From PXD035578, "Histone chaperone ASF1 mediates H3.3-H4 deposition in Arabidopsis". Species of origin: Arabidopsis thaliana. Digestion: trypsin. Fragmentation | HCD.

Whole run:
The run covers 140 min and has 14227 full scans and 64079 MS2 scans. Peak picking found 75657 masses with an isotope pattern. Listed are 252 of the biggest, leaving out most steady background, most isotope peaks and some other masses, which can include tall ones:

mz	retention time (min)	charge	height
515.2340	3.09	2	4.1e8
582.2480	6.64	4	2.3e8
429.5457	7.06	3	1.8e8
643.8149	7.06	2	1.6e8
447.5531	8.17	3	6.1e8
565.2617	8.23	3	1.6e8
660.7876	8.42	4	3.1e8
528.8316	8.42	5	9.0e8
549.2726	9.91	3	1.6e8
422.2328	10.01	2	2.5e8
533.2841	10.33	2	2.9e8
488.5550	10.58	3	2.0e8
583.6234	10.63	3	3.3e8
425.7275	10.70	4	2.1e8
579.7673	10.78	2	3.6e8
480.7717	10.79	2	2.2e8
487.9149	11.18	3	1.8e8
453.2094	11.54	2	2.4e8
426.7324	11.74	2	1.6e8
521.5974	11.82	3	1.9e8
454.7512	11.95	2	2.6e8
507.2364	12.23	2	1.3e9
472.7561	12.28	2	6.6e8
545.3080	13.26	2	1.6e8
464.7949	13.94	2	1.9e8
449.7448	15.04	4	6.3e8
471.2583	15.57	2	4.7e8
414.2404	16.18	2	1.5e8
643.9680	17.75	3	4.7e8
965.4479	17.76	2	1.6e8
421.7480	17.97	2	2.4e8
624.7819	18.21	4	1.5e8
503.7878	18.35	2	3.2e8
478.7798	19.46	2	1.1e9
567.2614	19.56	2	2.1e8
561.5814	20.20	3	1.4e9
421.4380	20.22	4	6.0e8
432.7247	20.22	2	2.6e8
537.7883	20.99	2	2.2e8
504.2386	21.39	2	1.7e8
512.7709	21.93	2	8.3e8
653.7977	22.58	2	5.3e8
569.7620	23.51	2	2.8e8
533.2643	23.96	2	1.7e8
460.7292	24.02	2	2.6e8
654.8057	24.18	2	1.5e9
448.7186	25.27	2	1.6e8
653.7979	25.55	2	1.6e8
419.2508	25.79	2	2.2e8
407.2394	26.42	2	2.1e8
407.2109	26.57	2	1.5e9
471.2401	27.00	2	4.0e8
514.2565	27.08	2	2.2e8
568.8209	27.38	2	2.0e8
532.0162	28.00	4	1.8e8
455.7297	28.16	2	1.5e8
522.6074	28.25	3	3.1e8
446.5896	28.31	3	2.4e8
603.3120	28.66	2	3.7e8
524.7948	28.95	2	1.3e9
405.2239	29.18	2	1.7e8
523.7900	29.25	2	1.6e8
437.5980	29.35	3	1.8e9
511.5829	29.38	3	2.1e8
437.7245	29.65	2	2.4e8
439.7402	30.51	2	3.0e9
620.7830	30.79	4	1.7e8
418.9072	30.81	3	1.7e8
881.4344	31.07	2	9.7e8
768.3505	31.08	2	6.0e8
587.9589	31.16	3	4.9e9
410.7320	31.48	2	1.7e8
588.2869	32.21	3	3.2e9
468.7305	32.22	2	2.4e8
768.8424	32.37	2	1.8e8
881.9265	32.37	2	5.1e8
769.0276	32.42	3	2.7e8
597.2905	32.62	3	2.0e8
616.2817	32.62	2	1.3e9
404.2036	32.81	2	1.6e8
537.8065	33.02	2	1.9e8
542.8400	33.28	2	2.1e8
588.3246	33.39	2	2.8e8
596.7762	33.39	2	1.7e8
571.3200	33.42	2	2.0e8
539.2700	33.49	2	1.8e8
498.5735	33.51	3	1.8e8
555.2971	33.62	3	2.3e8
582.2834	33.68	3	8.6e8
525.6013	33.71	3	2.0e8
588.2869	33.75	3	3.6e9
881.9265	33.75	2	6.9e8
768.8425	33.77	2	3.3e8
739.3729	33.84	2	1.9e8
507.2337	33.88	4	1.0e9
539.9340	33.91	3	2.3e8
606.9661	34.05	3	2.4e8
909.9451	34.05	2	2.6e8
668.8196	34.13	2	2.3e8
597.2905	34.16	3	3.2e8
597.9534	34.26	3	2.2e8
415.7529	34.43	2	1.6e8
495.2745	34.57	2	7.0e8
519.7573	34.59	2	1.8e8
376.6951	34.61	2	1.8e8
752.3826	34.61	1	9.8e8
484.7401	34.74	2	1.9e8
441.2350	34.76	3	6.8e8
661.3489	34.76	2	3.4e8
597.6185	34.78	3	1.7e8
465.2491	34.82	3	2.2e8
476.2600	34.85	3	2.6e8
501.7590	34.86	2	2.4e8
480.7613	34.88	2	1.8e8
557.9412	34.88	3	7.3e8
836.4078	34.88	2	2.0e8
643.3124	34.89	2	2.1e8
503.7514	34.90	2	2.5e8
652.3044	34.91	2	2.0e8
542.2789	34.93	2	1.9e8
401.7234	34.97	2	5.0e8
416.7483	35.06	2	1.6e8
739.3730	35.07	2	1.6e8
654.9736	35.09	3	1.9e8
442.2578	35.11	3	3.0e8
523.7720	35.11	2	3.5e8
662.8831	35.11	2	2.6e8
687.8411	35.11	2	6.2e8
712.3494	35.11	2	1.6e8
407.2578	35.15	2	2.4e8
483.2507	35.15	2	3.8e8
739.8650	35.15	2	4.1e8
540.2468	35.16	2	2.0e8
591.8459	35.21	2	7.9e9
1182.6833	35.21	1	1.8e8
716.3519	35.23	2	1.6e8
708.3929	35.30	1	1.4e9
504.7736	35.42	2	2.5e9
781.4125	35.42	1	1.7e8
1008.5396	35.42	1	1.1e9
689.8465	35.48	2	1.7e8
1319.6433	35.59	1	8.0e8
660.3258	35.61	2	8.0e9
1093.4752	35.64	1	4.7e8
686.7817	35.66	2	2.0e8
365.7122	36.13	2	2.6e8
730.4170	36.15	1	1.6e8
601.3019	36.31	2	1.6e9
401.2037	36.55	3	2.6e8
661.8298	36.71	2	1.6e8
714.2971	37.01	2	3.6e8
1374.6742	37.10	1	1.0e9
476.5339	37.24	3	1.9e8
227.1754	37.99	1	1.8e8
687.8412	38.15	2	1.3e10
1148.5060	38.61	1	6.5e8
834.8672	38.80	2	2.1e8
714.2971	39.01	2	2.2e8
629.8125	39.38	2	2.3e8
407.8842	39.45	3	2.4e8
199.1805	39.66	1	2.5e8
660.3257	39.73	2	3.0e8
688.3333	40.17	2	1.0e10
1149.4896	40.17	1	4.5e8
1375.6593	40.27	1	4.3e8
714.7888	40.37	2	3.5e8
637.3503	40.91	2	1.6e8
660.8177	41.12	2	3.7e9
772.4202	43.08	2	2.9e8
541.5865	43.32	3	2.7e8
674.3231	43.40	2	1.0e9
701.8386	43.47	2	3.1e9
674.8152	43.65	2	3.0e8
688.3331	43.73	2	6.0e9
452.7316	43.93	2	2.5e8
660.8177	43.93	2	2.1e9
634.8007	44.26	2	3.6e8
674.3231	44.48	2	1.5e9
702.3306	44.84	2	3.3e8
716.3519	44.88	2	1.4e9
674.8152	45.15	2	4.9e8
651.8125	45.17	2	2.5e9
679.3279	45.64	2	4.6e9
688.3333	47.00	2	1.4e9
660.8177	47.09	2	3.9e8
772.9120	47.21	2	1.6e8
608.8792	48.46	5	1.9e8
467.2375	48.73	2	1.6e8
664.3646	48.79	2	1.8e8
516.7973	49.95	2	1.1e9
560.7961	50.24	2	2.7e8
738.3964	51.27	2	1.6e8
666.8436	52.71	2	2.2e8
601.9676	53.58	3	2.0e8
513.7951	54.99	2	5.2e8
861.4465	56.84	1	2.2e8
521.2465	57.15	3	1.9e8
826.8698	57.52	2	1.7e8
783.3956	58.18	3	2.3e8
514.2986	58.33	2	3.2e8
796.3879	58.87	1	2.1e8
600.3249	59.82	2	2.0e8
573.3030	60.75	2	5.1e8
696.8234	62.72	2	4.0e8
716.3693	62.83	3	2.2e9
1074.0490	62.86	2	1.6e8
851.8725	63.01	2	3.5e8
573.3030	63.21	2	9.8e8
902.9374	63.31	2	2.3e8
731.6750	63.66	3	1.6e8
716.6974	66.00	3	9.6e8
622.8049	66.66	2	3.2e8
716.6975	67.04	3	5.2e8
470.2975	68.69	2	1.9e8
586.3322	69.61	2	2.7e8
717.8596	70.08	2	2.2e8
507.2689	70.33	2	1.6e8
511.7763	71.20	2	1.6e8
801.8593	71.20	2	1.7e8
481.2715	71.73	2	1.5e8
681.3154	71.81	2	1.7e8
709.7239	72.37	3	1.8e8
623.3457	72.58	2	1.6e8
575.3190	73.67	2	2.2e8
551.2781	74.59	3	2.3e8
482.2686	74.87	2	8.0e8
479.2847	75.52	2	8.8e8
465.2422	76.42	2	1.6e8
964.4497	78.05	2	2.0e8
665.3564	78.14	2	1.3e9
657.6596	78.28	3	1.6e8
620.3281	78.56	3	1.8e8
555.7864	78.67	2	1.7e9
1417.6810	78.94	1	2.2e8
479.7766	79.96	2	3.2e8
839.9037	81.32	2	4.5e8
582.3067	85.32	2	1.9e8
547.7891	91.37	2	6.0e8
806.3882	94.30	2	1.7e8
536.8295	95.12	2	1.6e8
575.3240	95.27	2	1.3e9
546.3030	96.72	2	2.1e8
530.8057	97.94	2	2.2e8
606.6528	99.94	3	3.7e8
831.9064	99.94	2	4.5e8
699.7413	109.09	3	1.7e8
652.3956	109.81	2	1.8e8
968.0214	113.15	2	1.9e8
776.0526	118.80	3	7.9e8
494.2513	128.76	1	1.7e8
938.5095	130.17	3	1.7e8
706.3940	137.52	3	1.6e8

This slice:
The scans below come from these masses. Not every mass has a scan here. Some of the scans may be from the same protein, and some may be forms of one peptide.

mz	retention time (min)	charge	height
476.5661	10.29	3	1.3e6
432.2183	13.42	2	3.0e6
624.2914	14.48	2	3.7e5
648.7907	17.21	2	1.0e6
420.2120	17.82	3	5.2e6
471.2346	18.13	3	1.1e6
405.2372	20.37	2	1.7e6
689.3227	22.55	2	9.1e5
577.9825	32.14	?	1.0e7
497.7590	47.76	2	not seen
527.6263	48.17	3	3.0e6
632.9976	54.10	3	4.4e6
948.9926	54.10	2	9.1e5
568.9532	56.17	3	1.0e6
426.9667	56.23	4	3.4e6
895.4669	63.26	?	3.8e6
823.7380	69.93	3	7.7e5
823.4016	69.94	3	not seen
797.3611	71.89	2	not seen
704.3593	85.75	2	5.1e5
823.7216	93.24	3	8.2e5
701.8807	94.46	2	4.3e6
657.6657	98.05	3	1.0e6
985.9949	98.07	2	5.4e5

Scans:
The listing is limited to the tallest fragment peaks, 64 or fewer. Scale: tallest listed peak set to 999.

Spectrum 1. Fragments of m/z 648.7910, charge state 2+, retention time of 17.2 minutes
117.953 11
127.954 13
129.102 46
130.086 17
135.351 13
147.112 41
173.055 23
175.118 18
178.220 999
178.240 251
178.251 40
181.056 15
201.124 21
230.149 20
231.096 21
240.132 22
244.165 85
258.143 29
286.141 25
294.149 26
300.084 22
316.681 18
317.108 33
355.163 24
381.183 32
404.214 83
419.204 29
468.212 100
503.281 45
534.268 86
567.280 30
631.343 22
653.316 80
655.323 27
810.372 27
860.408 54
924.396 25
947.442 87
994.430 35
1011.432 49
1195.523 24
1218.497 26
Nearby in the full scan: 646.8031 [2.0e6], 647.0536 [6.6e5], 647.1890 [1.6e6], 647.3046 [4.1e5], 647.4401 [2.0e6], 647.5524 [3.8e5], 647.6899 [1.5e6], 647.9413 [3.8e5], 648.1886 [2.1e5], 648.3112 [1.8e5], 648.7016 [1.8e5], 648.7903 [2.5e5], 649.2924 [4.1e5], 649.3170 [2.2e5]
Assignments:
147.11: y1 +K
294.15: y2 +M[Oxidation]
381.18: y3 +S
468.21: y4 +S
567.28: y5 +V
810.37: y7 +DQ
924.40: y8 +N
1011.43: y9 +S
173.06: b2 +DG
286.14: b3 +L
129.10: y1-H2O
130.09: y1-NH3
230.15: y2-CH4SO
404.21: y4-CH4SO
503.28: y5-CH4SO
631.34: y6-CH4SO
860.41: y8-CH4SO
947.44: y9-CH4SO
994.43: y9-NH3
355.16: b4-H2O
258.14: a3
Candidates, best first:
1. DGLSNDQVSSM[Oxidation]K (confidence 0.99)
From: Probable calcium-binding protein CML14 (CML14, Q8VZ50)

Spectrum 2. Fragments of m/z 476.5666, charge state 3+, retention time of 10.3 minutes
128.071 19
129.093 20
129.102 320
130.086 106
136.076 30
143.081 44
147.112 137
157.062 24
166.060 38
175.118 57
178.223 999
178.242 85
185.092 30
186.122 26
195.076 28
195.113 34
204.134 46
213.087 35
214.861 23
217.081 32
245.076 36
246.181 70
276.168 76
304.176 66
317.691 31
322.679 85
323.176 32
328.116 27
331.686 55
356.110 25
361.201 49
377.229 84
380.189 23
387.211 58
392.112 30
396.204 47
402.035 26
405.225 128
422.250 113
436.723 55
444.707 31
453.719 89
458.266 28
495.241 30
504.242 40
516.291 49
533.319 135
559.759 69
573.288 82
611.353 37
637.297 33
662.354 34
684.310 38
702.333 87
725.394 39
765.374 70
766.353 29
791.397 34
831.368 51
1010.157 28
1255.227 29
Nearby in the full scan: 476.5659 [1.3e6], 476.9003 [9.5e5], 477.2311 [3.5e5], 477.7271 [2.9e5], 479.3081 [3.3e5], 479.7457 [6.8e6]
Assignments:
147.11: y1 +K
246.18: y2 +V
304.18: b2 +RF
405.23: b3 +T
533.32: b4 +K
662.35: b5 +E
331.69: b5^2
791.40: b6 +E
396.20: b6^2
453.72: b7^2 +D
129.10: y1-H2O
130.09: y1-NH3
504.24: y4-H2O
573.29: y5-CH4SO
702.33: y6-CH4SO
831.37: y7-CH4SO
387.21: b3-H2O
516.29: b4-NH3
322.68: b5-H2O^2
323.18: b5-NH3^2
444.71: b7-H2O^2
377.23: a3
392.11: internal DEM[Oxidation]
Candidates, best first:
1. RFTKEEDEM[Oxidation]VK (confidence 0.99)
From: Myb-like domain-containing protein (AN1_LOCUS24277, A0A5S9Y9S8)

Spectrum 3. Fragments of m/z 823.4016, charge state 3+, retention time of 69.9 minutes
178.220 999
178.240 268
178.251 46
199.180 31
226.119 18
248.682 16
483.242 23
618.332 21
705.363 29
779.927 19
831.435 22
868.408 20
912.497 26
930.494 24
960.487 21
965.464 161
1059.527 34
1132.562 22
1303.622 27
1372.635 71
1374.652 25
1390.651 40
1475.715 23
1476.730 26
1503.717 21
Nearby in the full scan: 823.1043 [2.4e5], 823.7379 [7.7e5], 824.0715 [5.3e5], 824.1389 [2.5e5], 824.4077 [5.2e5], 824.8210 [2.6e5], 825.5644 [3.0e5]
Assignments:
705.36: y7
868.41: y8 +Y
965.46: y9 +P
483.24: y9^2
831.44: b7
930.49: b8 +V
1059.53: b9 +E
1303.62: b11 +ED
1390.65: b12 +S
1503.72: b13 +I
912.50: b8-H2O
1372.64: b12-H2O
Candidates, best first:
1. EVTRPFTVEEDSIPYQQGASSK (confidence 0.90)
From: Centromere protein C (CENPC, Q66LG9)

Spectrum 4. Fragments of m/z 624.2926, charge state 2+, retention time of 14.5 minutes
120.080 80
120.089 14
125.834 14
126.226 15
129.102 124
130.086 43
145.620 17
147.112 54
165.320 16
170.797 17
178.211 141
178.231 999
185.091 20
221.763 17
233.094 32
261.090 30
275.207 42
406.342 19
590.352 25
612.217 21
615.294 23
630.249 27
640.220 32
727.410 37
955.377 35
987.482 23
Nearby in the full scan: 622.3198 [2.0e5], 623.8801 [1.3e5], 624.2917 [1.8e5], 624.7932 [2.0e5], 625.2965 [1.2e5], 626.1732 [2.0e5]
Assignments:
147.11: y1 +K
275.21: y2 +K
590.35: y5 +LSD
727.41: y6 +H
987.48: y8 +ME
261.09: b2 +EM
129.10: y1-H2O
130.09: y1-NH3
640.22: b5-H2O
955.38: b8-H2O
233.09: a2
615.29: parent-H2O^2
Candidates, best first:
1. EMMEHLSDKK (confidence 0.99)
From: DEAD-box ATP-dependent RNA helicase 35 (RH35, Q9LU46)

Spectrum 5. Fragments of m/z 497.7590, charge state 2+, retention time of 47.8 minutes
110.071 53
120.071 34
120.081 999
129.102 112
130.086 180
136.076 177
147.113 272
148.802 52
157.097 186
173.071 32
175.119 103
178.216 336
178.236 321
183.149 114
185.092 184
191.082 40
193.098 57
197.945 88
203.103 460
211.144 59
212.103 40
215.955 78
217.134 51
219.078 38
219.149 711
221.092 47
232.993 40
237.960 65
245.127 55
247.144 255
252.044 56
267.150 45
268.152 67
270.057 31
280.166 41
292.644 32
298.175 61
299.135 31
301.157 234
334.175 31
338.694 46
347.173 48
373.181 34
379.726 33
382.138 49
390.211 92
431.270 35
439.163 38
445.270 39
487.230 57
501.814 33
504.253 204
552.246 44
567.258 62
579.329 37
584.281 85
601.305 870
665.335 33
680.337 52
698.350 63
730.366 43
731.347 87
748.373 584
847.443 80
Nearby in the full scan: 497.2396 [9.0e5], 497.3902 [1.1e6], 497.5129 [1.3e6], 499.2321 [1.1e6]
Assignments:
175.12: y1 +R
390.21: y3 +SQ
504.25: y4 +N
601.31: y5 +P
301.16: y5^2
748.37: y6 +F
847.44: y7 +V
247.14: b2 +FV
373.18: y3-NH3
487.23: y4-NH3
584.28: y5-NH3
292.64: y5-NH3^2
730.37: y6-H2O
731.35: y6-NH3
219.15: a2
212.10: internal PN
217.13: internal FP-CO
245.13: internal FP
299.14: internal PNS
120.08: immonium F
Candidates, best first:
1. FVFPNSQR (confidence 0.99)
From: hypothetical protein (AT9943_LOCUS4530, A0A7G2E270)

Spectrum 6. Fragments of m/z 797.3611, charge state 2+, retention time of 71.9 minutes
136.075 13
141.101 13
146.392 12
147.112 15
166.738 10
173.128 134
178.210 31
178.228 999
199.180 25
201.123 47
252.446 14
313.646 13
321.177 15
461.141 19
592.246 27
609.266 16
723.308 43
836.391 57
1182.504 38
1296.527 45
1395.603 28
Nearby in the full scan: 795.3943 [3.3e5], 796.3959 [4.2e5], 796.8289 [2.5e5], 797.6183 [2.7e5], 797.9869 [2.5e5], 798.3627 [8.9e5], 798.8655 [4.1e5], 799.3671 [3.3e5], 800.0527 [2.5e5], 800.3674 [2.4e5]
Assignments: none
Candidates, best first: no peptide assigned

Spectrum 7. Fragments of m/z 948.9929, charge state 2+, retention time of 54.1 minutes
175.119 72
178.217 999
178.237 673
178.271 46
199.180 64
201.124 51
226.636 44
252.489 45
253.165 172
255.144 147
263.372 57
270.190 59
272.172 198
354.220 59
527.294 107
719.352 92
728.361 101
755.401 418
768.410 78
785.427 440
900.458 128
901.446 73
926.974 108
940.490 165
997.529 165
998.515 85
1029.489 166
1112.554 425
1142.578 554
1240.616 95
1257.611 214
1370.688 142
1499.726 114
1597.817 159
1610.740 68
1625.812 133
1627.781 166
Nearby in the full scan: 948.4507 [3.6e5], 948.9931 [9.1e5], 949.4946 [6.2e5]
Assignments:
175.12: y1 +R
272.17: y2 +P
785.43: y7
900.46: y8 +D
1029.49: y9 +E
1142.58: y10 +L
1257.61: y11 +D
1370.69: y12 +I
1499.73: y13 +E
1627.78: y14 +Q
270.19: b2 +LR
527.29: b4 +QE
755.40: b6 +ID
997.53: b8 +LE
1112.55: b9 +D
1240.62: b10 +Q
728.36: b12^2 +NT
1625.81: b14 +AV
255.14: y2-NH3
354.22: y3-NH3
768.41: y7-NH3
1610.74: y14-NH3
253.17: b2-NH3
719.35: b12-H2O^2
1597.82: a14
940.49: parent-NH3^2
Candidates, best first:
1. LRQEIDLEDQNTAVPR (confidence 0.99)
From: hypothetical protein (AT9943_LOCUS4530, A0A7G2E270)

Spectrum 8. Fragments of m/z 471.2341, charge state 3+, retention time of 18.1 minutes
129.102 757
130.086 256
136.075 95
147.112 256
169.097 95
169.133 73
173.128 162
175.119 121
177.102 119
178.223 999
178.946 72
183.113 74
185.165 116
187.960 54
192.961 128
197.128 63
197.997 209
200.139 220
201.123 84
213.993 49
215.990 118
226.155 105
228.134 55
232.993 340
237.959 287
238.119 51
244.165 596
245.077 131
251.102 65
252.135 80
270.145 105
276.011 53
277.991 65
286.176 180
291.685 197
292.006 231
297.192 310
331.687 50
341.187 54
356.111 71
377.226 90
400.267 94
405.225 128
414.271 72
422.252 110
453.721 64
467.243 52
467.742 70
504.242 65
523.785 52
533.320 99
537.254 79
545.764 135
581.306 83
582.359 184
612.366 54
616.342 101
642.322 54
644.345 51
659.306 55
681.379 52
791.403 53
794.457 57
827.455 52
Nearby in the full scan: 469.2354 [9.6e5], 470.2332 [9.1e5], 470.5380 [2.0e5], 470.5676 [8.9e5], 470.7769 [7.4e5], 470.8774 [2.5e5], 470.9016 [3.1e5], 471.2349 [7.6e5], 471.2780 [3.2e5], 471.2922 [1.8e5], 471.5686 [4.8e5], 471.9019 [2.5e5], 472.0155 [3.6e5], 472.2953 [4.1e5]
Compared with scan 2, this peptide measures about 16.00 Da lighter. Shared peaks include that scan's b3, b4, b5^2, b6, b7^2 and y1.
Assignments:
147.11: y1 +K
377.23: y3 +MV
504.24: y8^2
405.23: b3 +RFT
533.32: b4 +K
331.69: b5^2 +E
791.40: b6 +E
453.72: b7^2 +D
129.10: y1-H2O
130.09: y1-NH3
545.76: y9-H2O^2
644.35: b5-H2O
Candidates, best first:
1. RFTKEEDEMVK (confidence 0.90)
From: Myb-like domain-containing protein (AN1_LOCUS24277, A0A5S9Y9S8)

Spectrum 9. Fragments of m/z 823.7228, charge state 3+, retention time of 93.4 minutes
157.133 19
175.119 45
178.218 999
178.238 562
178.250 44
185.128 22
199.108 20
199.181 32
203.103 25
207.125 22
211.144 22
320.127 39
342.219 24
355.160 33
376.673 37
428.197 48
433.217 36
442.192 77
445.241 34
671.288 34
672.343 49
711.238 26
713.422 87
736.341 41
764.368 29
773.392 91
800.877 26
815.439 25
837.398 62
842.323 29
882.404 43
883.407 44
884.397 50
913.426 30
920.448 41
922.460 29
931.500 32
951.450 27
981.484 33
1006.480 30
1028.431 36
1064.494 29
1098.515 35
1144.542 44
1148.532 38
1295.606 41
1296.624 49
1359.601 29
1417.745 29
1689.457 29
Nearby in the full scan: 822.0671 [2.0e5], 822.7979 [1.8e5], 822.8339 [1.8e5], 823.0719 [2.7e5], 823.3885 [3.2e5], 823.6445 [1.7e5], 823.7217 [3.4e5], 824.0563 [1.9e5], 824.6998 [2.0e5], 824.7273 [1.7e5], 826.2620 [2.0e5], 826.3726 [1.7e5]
Assignments:
175.12: y1 +R
736.34: y6
837.40: y7 +T
1098.52: y9 +NF
1359.60: y11 +FN
442.19: b7^2
981.48: b16^2
672.34: y6-CH4SO
773.39: y7-CH4SO
1295.61: y11-CH4SO
Candidates, best first:
1. MPEQYPHLIFNNFTTQM[Oxidation]GQR with an M+1 precursor (confidence 0.70)
From: hypothetical protein (AT9943_LOCUS4530, A0A7G2E270), if the peptide is right

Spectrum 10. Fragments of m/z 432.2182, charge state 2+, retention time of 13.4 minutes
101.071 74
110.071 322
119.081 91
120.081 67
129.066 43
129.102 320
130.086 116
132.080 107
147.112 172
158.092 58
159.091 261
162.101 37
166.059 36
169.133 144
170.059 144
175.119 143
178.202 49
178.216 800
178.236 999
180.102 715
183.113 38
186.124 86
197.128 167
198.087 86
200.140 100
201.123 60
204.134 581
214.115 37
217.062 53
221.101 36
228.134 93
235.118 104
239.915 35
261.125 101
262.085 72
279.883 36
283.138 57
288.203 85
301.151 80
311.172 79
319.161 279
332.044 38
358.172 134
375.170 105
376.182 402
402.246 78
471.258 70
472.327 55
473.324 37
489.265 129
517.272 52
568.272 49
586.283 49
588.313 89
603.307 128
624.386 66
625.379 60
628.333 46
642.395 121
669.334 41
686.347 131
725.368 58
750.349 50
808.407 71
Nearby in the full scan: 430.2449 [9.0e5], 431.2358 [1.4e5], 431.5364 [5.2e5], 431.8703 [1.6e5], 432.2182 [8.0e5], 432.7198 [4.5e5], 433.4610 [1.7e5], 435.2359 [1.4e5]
Assignments:
147.11: y1 +K
376.18: y3 +ND
489.27: y4 +L
603.31: y6 +GG
261.13: b2 +M[Oxidation]L
375.17: b4 +GG
129.10: y1-H2O
130.09: y1-NH3
358.17: y3-H2O
471.26: y4-H2O
586.28: y6-NH3
197.13: b2-CH4SO
311.17: b4-CH4SO
Candidates, best first:
1. M[Oxidation]LGGLNDK (confidence 0.60)
From: Exostosin GT47 domain-containing protein (AXX17_At1g22540, A0A178WI44), if the peptide is right

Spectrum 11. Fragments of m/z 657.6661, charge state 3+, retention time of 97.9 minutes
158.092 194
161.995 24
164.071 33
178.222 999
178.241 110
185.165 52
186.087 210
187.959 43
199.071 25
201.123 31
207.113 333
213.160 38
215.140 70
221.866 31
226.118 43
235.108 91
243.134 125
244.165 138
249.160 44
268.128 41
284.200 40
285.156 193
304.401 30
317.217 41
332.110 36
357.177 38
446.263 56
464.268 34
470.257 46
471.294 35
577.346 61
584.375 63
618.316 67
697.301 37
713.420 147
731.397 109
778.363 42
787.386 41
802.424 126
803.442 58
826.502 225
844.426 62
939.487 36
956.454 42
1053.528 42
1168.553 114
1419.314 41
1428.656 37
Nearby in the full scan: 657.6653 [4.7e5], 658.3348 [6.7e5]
Assignments:
317.22: y3 +GIK
446.26: y4 +E
618.32: y6 +GD
731.40: y7 +L
802.42: y8 +A
939.49: y9 +H
470.26: y9^2
1053.53: y10 +N
1168.55: y11 +D
787.39: y14^2 +EYI
186.09: b2 +NA
285.16: b3 +V
803.44: b7
778.36: y14-H2O^2
268.13: b3-NH3
158.09: a2
357.18: internal ALGD
Candidates, best first:
1. NAVLEYIDNHALGDEGIK (confidence 0.99)
From: Myb-like domain-containing protein (AN1_LOCUS24277, A0A5S9Y9S8)

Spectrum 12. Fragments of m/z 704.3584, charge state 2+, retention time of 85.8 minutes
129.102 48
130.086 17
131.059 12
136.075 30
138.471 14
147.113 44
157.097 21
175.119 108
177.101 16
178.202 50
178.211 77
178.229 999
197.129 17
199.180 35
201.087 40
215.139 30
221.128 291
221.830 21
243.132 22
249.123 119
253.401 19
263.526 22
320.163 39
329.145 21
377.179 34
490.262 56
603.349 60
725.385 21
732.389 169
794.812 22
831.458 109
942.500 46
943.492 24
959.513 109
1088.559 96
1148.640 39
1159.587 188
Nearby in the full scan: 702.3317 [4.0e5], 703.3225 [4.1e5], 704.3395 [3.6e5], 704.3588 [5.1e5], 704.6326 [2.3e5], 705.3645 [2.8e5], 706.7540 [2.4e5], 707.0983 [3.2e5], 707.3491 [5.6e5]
Assignments:
175.12: y1 +R
377.18: y3 +SD
490.26: y4 +L
603.35: y5 +I
732.39: y6 +E
831.46: y7 +V
959.51: y8 +Q
1088.56: y9 +E
1159.59: y10 +A
249.12: b2 +TF
320.16: b3 +A
942.50: y8-NH3
221.13: a2
201.09: internal AE
215.14: internal EI-CO
243.13: internal EI
329.15: internal AEQ
Candidates, best first:
1. TFAEQVEILSDR (confidence 0.99)
From: Myb-like domain-containing protein (AN1_LOCUS24277, A0A5S9Y9S8)

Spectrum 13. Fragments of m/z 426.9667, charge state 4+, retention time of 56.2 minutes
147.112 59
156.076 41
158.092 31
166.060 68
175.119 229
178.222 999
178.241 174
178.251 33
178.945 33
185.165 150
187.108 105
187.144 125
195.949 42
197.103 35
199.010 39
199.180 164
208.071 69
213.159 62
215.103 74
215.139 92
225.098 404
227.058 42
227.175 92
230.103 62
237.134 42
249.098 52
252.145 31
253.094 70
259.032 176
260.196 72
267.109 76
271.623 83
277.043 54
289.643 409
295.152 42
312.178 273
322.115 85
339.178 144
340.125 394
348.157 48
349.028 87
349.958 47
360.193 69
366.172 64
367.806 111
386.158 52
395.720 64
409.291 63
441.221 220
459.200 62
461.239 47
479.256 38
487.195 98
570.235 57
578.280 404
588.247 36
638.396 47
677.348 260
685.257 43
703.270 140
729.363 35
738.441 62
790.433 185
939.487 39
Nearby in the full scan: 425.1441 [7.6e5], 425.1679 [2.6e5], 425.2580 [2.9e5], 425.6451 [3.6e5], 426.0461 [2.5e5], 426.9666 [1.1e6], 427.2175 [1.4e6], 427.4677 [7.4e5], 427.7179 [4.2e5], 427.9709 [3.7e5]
Assignments:
175.12: y1 +R
312.18: y2 +H
441.22: y3 +E
578.28: y4 +H
289.64: y4^2
677.35: y5 +V
339.18: y5^2
790.43: y6 +L
395.72: y6^2
225.10: b2 +SH
340.13: b3 +D
487.20: b4 +F
588.25: b5 +T
703.27: b6 +D
158.09: y1-NH3
295.15: y2-NH3
322.12: b3-H2O
570.24: b5-H2O
685.26: b6-H2O
197.10: a2
459.20: a4
185.17: internal VI-CO
187.11: internal DV-CO
199.18: internal IL-CO
213.16: internal VI
215.10: internal DV
227.18: internal IL
237.13: internal VH
249.10: internal HE-H2O
253.09: internal HD
267.11: internal HE
Candidates, best first:
1. SHDFTDVILVHEHR (confidence 0.99)
From: hypothetical protein (AT9943_LOCUS4530, A0A7G2E270)

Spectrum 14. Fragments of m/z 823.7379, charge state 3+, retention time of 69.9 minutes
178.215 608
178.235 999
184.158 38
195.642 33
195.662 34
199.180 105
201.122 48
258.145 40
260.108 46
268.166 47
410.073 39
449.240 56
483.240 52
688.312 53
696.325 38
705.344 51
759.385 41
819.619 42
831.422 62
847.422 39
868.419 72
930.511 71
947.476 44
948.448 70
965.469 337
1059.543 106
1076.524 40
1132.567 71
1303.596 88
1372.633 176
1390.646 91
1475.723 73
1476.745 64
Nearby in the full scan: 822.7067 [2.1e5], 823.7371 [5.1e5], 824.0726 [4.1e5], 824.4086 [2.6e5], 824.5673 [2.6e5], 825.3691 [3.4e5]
Assignments:
449.24: y5
705.34: y7 +QQ
868.42: y8 +Y
965.47: y9 +P
483.24: y9^2
831.42: b7
930.51: b8 +V
1059.54: b9 +E
1303.60: b11 +ED
1390.65: b12 +S
947.48: y9-H2O
948.45: y9-NH3
696.33: y13-H2O^2
1372.63: b12-H2O
201.12: a2
Candidates, best first:
1. EVTRPFTVEEDSIPYQQGASSK with an M+1 precursor (confidence 0.90)
From: Centromere protein C (CENPC, Q66LG9)

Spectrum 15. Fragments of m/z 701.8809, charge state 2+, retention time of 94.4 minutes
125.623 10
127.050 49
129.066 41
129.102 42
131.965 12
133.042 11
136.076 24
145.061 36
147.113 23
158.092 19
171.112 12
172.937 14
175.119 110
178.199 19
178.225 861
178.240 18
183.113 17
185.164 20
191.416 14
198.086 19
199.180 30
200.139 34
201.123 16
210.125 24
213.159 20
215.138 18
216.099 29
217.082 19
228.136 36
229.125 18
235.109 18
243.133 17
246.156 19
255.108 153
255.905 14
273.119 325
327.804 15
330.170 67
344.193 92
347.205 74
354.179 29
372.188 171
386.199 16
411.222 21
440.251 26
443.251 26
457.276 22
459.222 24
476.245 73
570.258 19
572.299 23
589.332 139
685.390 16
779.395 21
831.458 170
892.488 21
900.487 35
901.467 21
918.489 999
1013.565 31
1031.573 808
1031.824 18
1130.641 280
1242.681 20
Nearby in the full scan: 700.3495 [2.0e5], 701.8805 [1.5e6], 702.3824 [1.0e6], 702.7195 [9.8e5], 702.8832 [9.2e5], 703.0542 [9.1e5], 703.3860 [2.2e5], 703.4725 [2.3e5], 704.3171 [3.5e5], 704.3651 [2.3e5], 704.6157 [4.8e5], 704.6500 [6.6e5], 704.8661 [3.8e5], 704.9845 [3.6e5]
Assignments:
175.12: y1 +R
246.16: y2 +A
347.21: y3 +T
476.25: y4 +E
589.33: y5 +I
831.46: y7 +EI
918.49: y8 +S
1031.57: y9 +I
1130.64: y10 +V
145.06: b2 +GS
273.12: b3 +Q
372.19: b4 +V
572.30: b6 +IS
158.09: y1-NH3
459.22: y4-NH3
685.39: y6-NH3
900.49: y8-H2O
901.47: y8-NH3
1013.57: y9-H2O
127.05: b2-H2O
255.11: b3-H2O
354.18: b4-H2O
344.19: a4
183.11: internal IS-H2O
185.16: internal VI-CO
198.09: internal SQ-H2O
200.14: internal QV-CO
201.12: internal IS
213.16: internal VI
215.14: internal EI-CO
216.10: internal SQ
217.08: internal SE
228.14: internal QV
243.13: internal EI
443.25: internal ISEI
Candidates, best first:
1. GSQVISEIIETAR (confidence 0.99)
From: hypothetical protein (AT9943_LOCUS4530, A0A7G2E270)

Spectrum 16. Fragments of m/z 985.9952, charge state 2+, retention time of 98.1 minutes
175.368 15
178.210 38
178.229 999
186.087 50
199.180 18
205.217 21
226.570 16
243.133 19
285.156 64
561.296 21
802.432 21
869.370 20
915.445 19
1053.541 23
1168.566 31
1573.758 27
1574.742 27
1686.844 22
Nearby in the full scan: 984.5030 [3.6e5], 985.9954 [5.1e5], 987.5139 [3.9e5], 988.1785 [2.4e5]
Same neutral mass as scan 11, at another charge and at about the same time. The peaks in common include scan 11's b2, b3, y8, y10 and y11.
Assignments:
561.30: y5
802.43: y8 +ALG
1053.54: y10 +NH
1168.57: y11 +D
1573.76: y14 +EYI
1686.84: y15 +L
186.09: b2 +NA
285.16: b3 +V
Candidates, best first:
1. NAVLEYIDNHALGDEGIK (confidence 0.90)
From: Myb-like domain-containing protein (AN1_LOCUS24277, A0A5S9Y9S8)

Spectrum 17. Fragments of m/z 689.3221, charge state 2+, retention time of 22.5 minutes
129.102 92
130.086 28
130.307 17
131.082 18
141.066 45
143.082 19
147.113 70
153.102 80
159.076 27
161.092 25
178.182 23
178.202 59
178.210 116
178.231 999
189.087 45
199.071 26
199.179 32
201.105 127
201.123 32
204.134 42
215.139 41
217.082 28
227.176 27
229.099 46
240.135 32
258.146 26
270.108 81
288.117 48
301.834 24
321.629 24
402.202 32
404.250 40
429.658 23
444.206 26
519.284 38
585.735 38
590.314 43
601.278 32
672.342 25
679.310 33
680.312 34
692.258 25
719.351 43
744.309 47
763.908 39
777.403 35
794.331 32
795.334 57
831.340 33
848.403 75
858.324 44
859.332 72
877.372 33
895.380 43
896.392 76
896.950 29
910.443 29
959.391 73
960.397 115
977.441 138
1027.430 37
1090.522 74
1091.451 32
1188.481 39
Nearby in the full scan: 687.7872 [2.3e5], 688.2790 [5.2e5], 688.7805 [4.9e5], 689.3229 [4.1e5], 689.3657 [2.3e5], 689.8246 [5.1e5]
Assignments:
147.11: y1 +K
404.25: y3 +KE
519.28: y4 +D
590.31: y5 +A
719.35: y6 +E
848.40: y7 +E
977.44: y8 +E
1090.52: y9 +L
159.08: b2 +AS
288.12: b3 +E
129.10: y1-H2O
130.09: y1-NH3
258.15: y2-H2O
601.28: y10-H2O^2
141.07: b2-H2O
270.11: b3-H2O
131.08: a2
680.31: parent-H2O^2
444.21: internal EADK
Candidates, best first:
1. ASELEEEADKEK (confidence 0.99)
From: DEAD-box ATP-dependent RNA helicase 35 (RH35, Q9LU46)

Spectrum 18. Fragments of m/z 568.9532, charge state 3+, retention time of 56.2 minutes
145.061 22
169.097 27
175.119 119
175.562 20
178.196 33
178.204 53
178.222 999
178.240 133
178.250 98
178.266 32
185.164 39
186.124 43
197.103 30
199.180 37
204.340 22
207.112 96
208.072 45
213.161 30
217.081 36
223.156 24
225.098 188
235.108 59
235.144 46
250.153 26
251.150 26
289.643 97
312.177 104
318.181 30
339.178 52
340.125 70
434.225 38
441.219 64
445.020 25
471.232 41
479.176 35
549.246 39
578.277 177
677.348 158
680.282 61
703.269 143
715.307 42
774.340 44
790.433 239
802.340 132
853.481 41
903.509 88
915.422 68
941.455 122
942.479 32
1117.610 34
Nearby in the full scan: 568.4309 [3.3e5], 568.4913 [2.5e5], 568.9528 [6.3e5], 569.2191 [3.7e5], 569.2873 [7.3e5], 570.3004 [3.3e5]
The same neutral mass as scan 13, in a different charge state and at about the same time. Shared peaks include that scan's y1, y2, y3, y4, y4^2, y5, y5^2 and y6.
Assignments:
175.12: y1 +R
312.18: y2 +H
441.22: y3 +E
578.28: y4 +H
289.64: y4^2
677.35: y5 +V
339.18: y5^2
790.43: y6 +L
903.51: y7 +I
1117.61: y9 +DV
225.10: b2 +SH
340.13: b3 +D
703.27: b6 +FTD
802.34: b7 +V
915.42: b8 +I
197.10: a2
774.34: a7
185.16: internal VI-CO
213.16: internal VI
217.08: internal TD
479.18: internal DFTD
Candidates, best first:
1. SHDFTDVILVHEHR (confidence 0.99)
From: hypothetical protein (AT9943_LOCUS4530, A0A7G2E270)

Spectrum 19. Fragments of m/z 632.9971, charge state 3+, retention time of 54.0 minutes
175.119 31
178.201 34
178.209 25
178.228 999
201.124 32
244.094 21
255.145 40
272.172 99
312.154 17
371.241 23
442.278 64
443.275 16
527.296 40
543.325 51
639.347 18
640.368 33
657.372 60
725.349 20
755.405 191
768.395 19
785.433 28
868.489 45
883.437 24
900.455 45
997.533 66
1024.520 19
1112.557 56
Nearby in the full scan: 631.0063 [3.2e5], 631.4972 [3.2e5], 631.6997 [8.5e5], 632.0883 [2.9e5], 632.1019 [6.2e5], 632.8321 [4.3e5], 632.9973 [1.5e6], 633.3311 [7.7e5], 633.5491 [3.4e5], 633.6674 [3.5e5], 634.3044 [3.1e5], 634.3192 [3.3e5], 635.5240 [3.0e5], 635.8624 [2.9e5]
The same neutral mass as scan 7, at another charge and at about the same time. Shared peaks include scan 7's b4, b6, b8, b9, y1, y2, y7 and y8.
Assignments:
175.12: y1 +R
272.17: y2 +P
371.24: y3 +V
442.28: y4 +A
543.33: y5 +T
657.37: y6 +N
785.43: y7 +Q
900.46: y8 +D
527.30: b4
755.41: b6 +ID
868.49: b7 +L
997.53: b8 +E
1112.56: b9 +D
255.15: y2-NH3
768.40: y7-NH3
883.44: y8-NH3
244.09: internal DQ
Candidates, best first:
1. LRQEIDLEDQNTAVPR (confidence 0.99)
From: hypothetical protein (AT9943_LOCUS4530, A0A7G2E270)

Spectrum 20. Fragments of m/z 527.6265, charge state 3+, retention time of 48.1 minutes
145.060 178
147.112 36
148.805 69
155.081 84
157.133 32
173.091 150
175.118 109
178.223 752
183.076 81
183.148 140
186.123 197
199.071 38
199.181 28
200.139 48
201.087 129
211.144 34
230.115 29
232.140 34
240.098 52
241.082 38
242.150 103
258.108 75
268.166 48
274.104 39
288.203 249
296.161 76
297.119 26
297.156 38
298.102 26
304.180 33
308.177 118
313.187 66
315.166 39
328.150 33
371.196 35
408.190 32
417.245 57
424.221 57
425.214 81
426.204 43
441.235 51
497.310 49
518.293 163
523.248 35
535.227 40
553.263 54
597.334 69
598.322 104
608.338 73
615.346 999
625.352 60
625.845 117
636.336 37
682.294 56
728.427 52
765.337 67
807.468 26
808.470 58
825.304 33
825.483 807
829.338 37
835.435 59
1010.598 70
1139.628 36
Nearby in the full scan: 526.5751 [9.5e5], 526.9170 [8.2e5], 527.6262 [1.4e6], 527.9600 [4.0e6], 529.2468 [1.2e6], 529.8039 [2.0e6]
Assignments:
175.12: y1 +R
288.20: y2 +L
417.25: y3 +E
518.29: y4 +T
615.35: y5 +P
308.18: y5^2
728.43: y6 +I
825.48: y7 +P
1010.60: y9 +GK
201.09: b2 +EA
597.33: y5-H2O
598.32: y5-NH3
807.47: y7-H2O
625.35: y11-H2O^2
625.85: y11-NH3^2
183.08: b2-H2O
296.16: b3-H2O
424.22: b4-H2O
553.26: b5-H2O
835.44: b8-H2O
173.09: a2
183.15: internal PI-CO
186.12: internal GK
211.14: internal PI
230.12: internal QE-CO
240.10: internal QE-H2O
242.15: internal LQ
258.11: internal QE
297.16: internal EGK-H2O
313.19: internal ALQ
315.17: internal EGK
328.15: internal PTE
441.24: internal IPTE
Candidates, best first:
1. EALQEGKPIPTELR (confidence 0.99)
From: hypothetical protein (AT9943_LOCUS4530, A0A7G2E270)

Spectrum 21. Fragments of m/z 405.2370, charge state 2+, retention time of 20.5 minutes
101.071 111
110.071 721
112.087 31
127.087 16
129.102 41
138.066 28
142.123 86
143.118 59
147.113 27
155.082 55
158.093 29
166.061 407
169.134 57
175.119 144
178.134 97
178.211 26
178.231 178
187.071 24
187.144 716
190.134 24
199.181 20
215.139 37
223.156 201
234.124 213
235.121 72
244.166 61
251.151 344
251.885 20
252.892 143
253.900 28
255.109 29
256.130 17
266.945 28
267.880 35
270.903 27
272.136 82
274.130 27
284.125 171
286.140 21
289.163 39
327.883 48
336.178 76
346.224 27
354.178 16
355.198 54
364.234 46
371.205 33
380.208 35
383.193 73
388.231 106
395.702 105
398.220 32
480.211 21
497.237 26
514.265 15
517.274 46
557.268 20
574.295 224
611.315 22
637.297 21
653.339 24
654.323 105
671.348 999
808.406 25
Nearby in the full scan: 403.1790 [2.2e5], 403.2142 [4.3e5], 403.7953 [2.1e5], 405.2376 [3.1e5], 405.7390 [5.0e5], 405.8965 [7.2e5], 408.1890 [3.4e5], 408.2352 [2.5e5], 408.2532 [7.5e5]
Assignments:
147.11: y1 +K
244.17: y2 +P
251.15: b2 +HI
398.22: b3 +F
129.10: y1-H2O
380.21: b3-H2O
223.16: a2
110.07: immonium H
Candidates, best first:
1. HIFPAPK (confidence 0.85)
From: hypothetical protein (AT9943_LOCUS4530, A0A7G2E270)

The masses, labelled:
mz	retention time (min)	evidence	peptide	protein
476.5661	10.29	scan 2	RFTKEEDEM[Oxidation]VK	Myb-like domain-containing protein (A0A5S9Y9S8)
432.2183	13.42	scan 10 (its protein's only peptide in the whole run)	M[Oxidation]LGGLNDK (uncertain)	Exostosin GT47 domain-containing protein (A0A178WI44), if the peptide is right (rests on one peptide)
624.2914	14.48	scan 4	EMMEHLSDKK	RH35
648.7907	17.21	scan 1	DGLSNDQVSSM[Oxidation]K	CML14
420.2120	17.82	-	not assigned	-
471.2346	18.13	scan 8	RFTKEEDEMVK	Myb-like domain-containing protein (A0A5S9Y9S8)
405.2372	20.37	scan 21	HIFPAPK	hypothetical protein (A0A7G2E270)
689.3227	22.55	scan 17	ASELEEEADKEK	RH35
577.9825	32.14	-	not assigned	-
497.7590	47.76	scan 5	FVFPNSQR	hypothetical protein (A0A7G2E270)
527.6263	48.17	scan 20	EALQEGKPIPTELR	hypothetical protein (A0A7G2E270)
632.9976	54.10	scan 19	LRQEIDLEDQNTAVPR	hypothetical protein (A0A7G2E270)
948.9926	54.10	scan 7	LRQEIDLEDQNTAVPR	hypothetical protein (A0A7G2E270)
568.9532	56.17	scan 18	SHDFTDVILVHEHR	hypothetical protein (A0A7G2E270)
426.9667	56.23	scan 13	SHDFTDVILVHEHR	hypothetical protein (A0A7G2E270)
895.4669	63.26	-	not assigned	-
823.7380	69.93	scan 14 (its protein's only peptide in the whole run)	EVTRPFTVEEDSIPYQQGASSK with an M+1 precursor	CENPC (rests on one peptide)
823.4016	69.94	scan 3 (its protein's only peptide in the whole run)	EVTRPFTVEEDSIPYQQGASSK	CENPC (rests on one peptide)
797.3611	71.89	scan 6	not assigned	-
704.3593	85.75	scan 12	TFAEQVEILSDR	Myb-like domain-containing protein (A0A5S9Y9S8)
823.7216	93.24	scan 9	MPEQYPHLIFNNFTTQM[Oxidation]GQR with an M+1 precursor (uncertain)	hypothetical protein (A0A7G2E270), if the peptide is right
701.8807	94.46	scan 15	GSQVISEIIETAR	hypothetical protein (A0A7G2E270)
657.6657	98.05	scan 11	NAVLEYIDNHALGDEGIK	Myb-like domain-containing protein (A0A5S9Y9S8)
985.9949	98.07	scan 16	NAVLEYIDNHALGDEGIK	Myb-like domain-containing protein (A0A5S9Y9S8)

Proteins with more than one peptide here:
- Scans 2, 8, 11, 12 and 16: 3 peptides of Myb-like domain-containing protein (AN1_LOCUS24277, A0A5S9Y9S8). These scans cover residues 308-336 and 557-568 of its 589 residues.
- Scans 4 and 17: 2 peptides of DEAD-box ATP-dependent RNA helicase 35 (RH35, Q9LU46). These scans cover residues 35-46 and 80-89 of its 591 residues.
- Scans 5, 7, 13, 15, 18, 19, 20 and 21: 6 peptides of hypothetical protein (AT9943_LOCUS4530, A0A7G2E270). These scans cover residues 34-47, 53-68, 113-120, 124-150 and 215-221 of its 301 residues. Scan 9 may belong here too.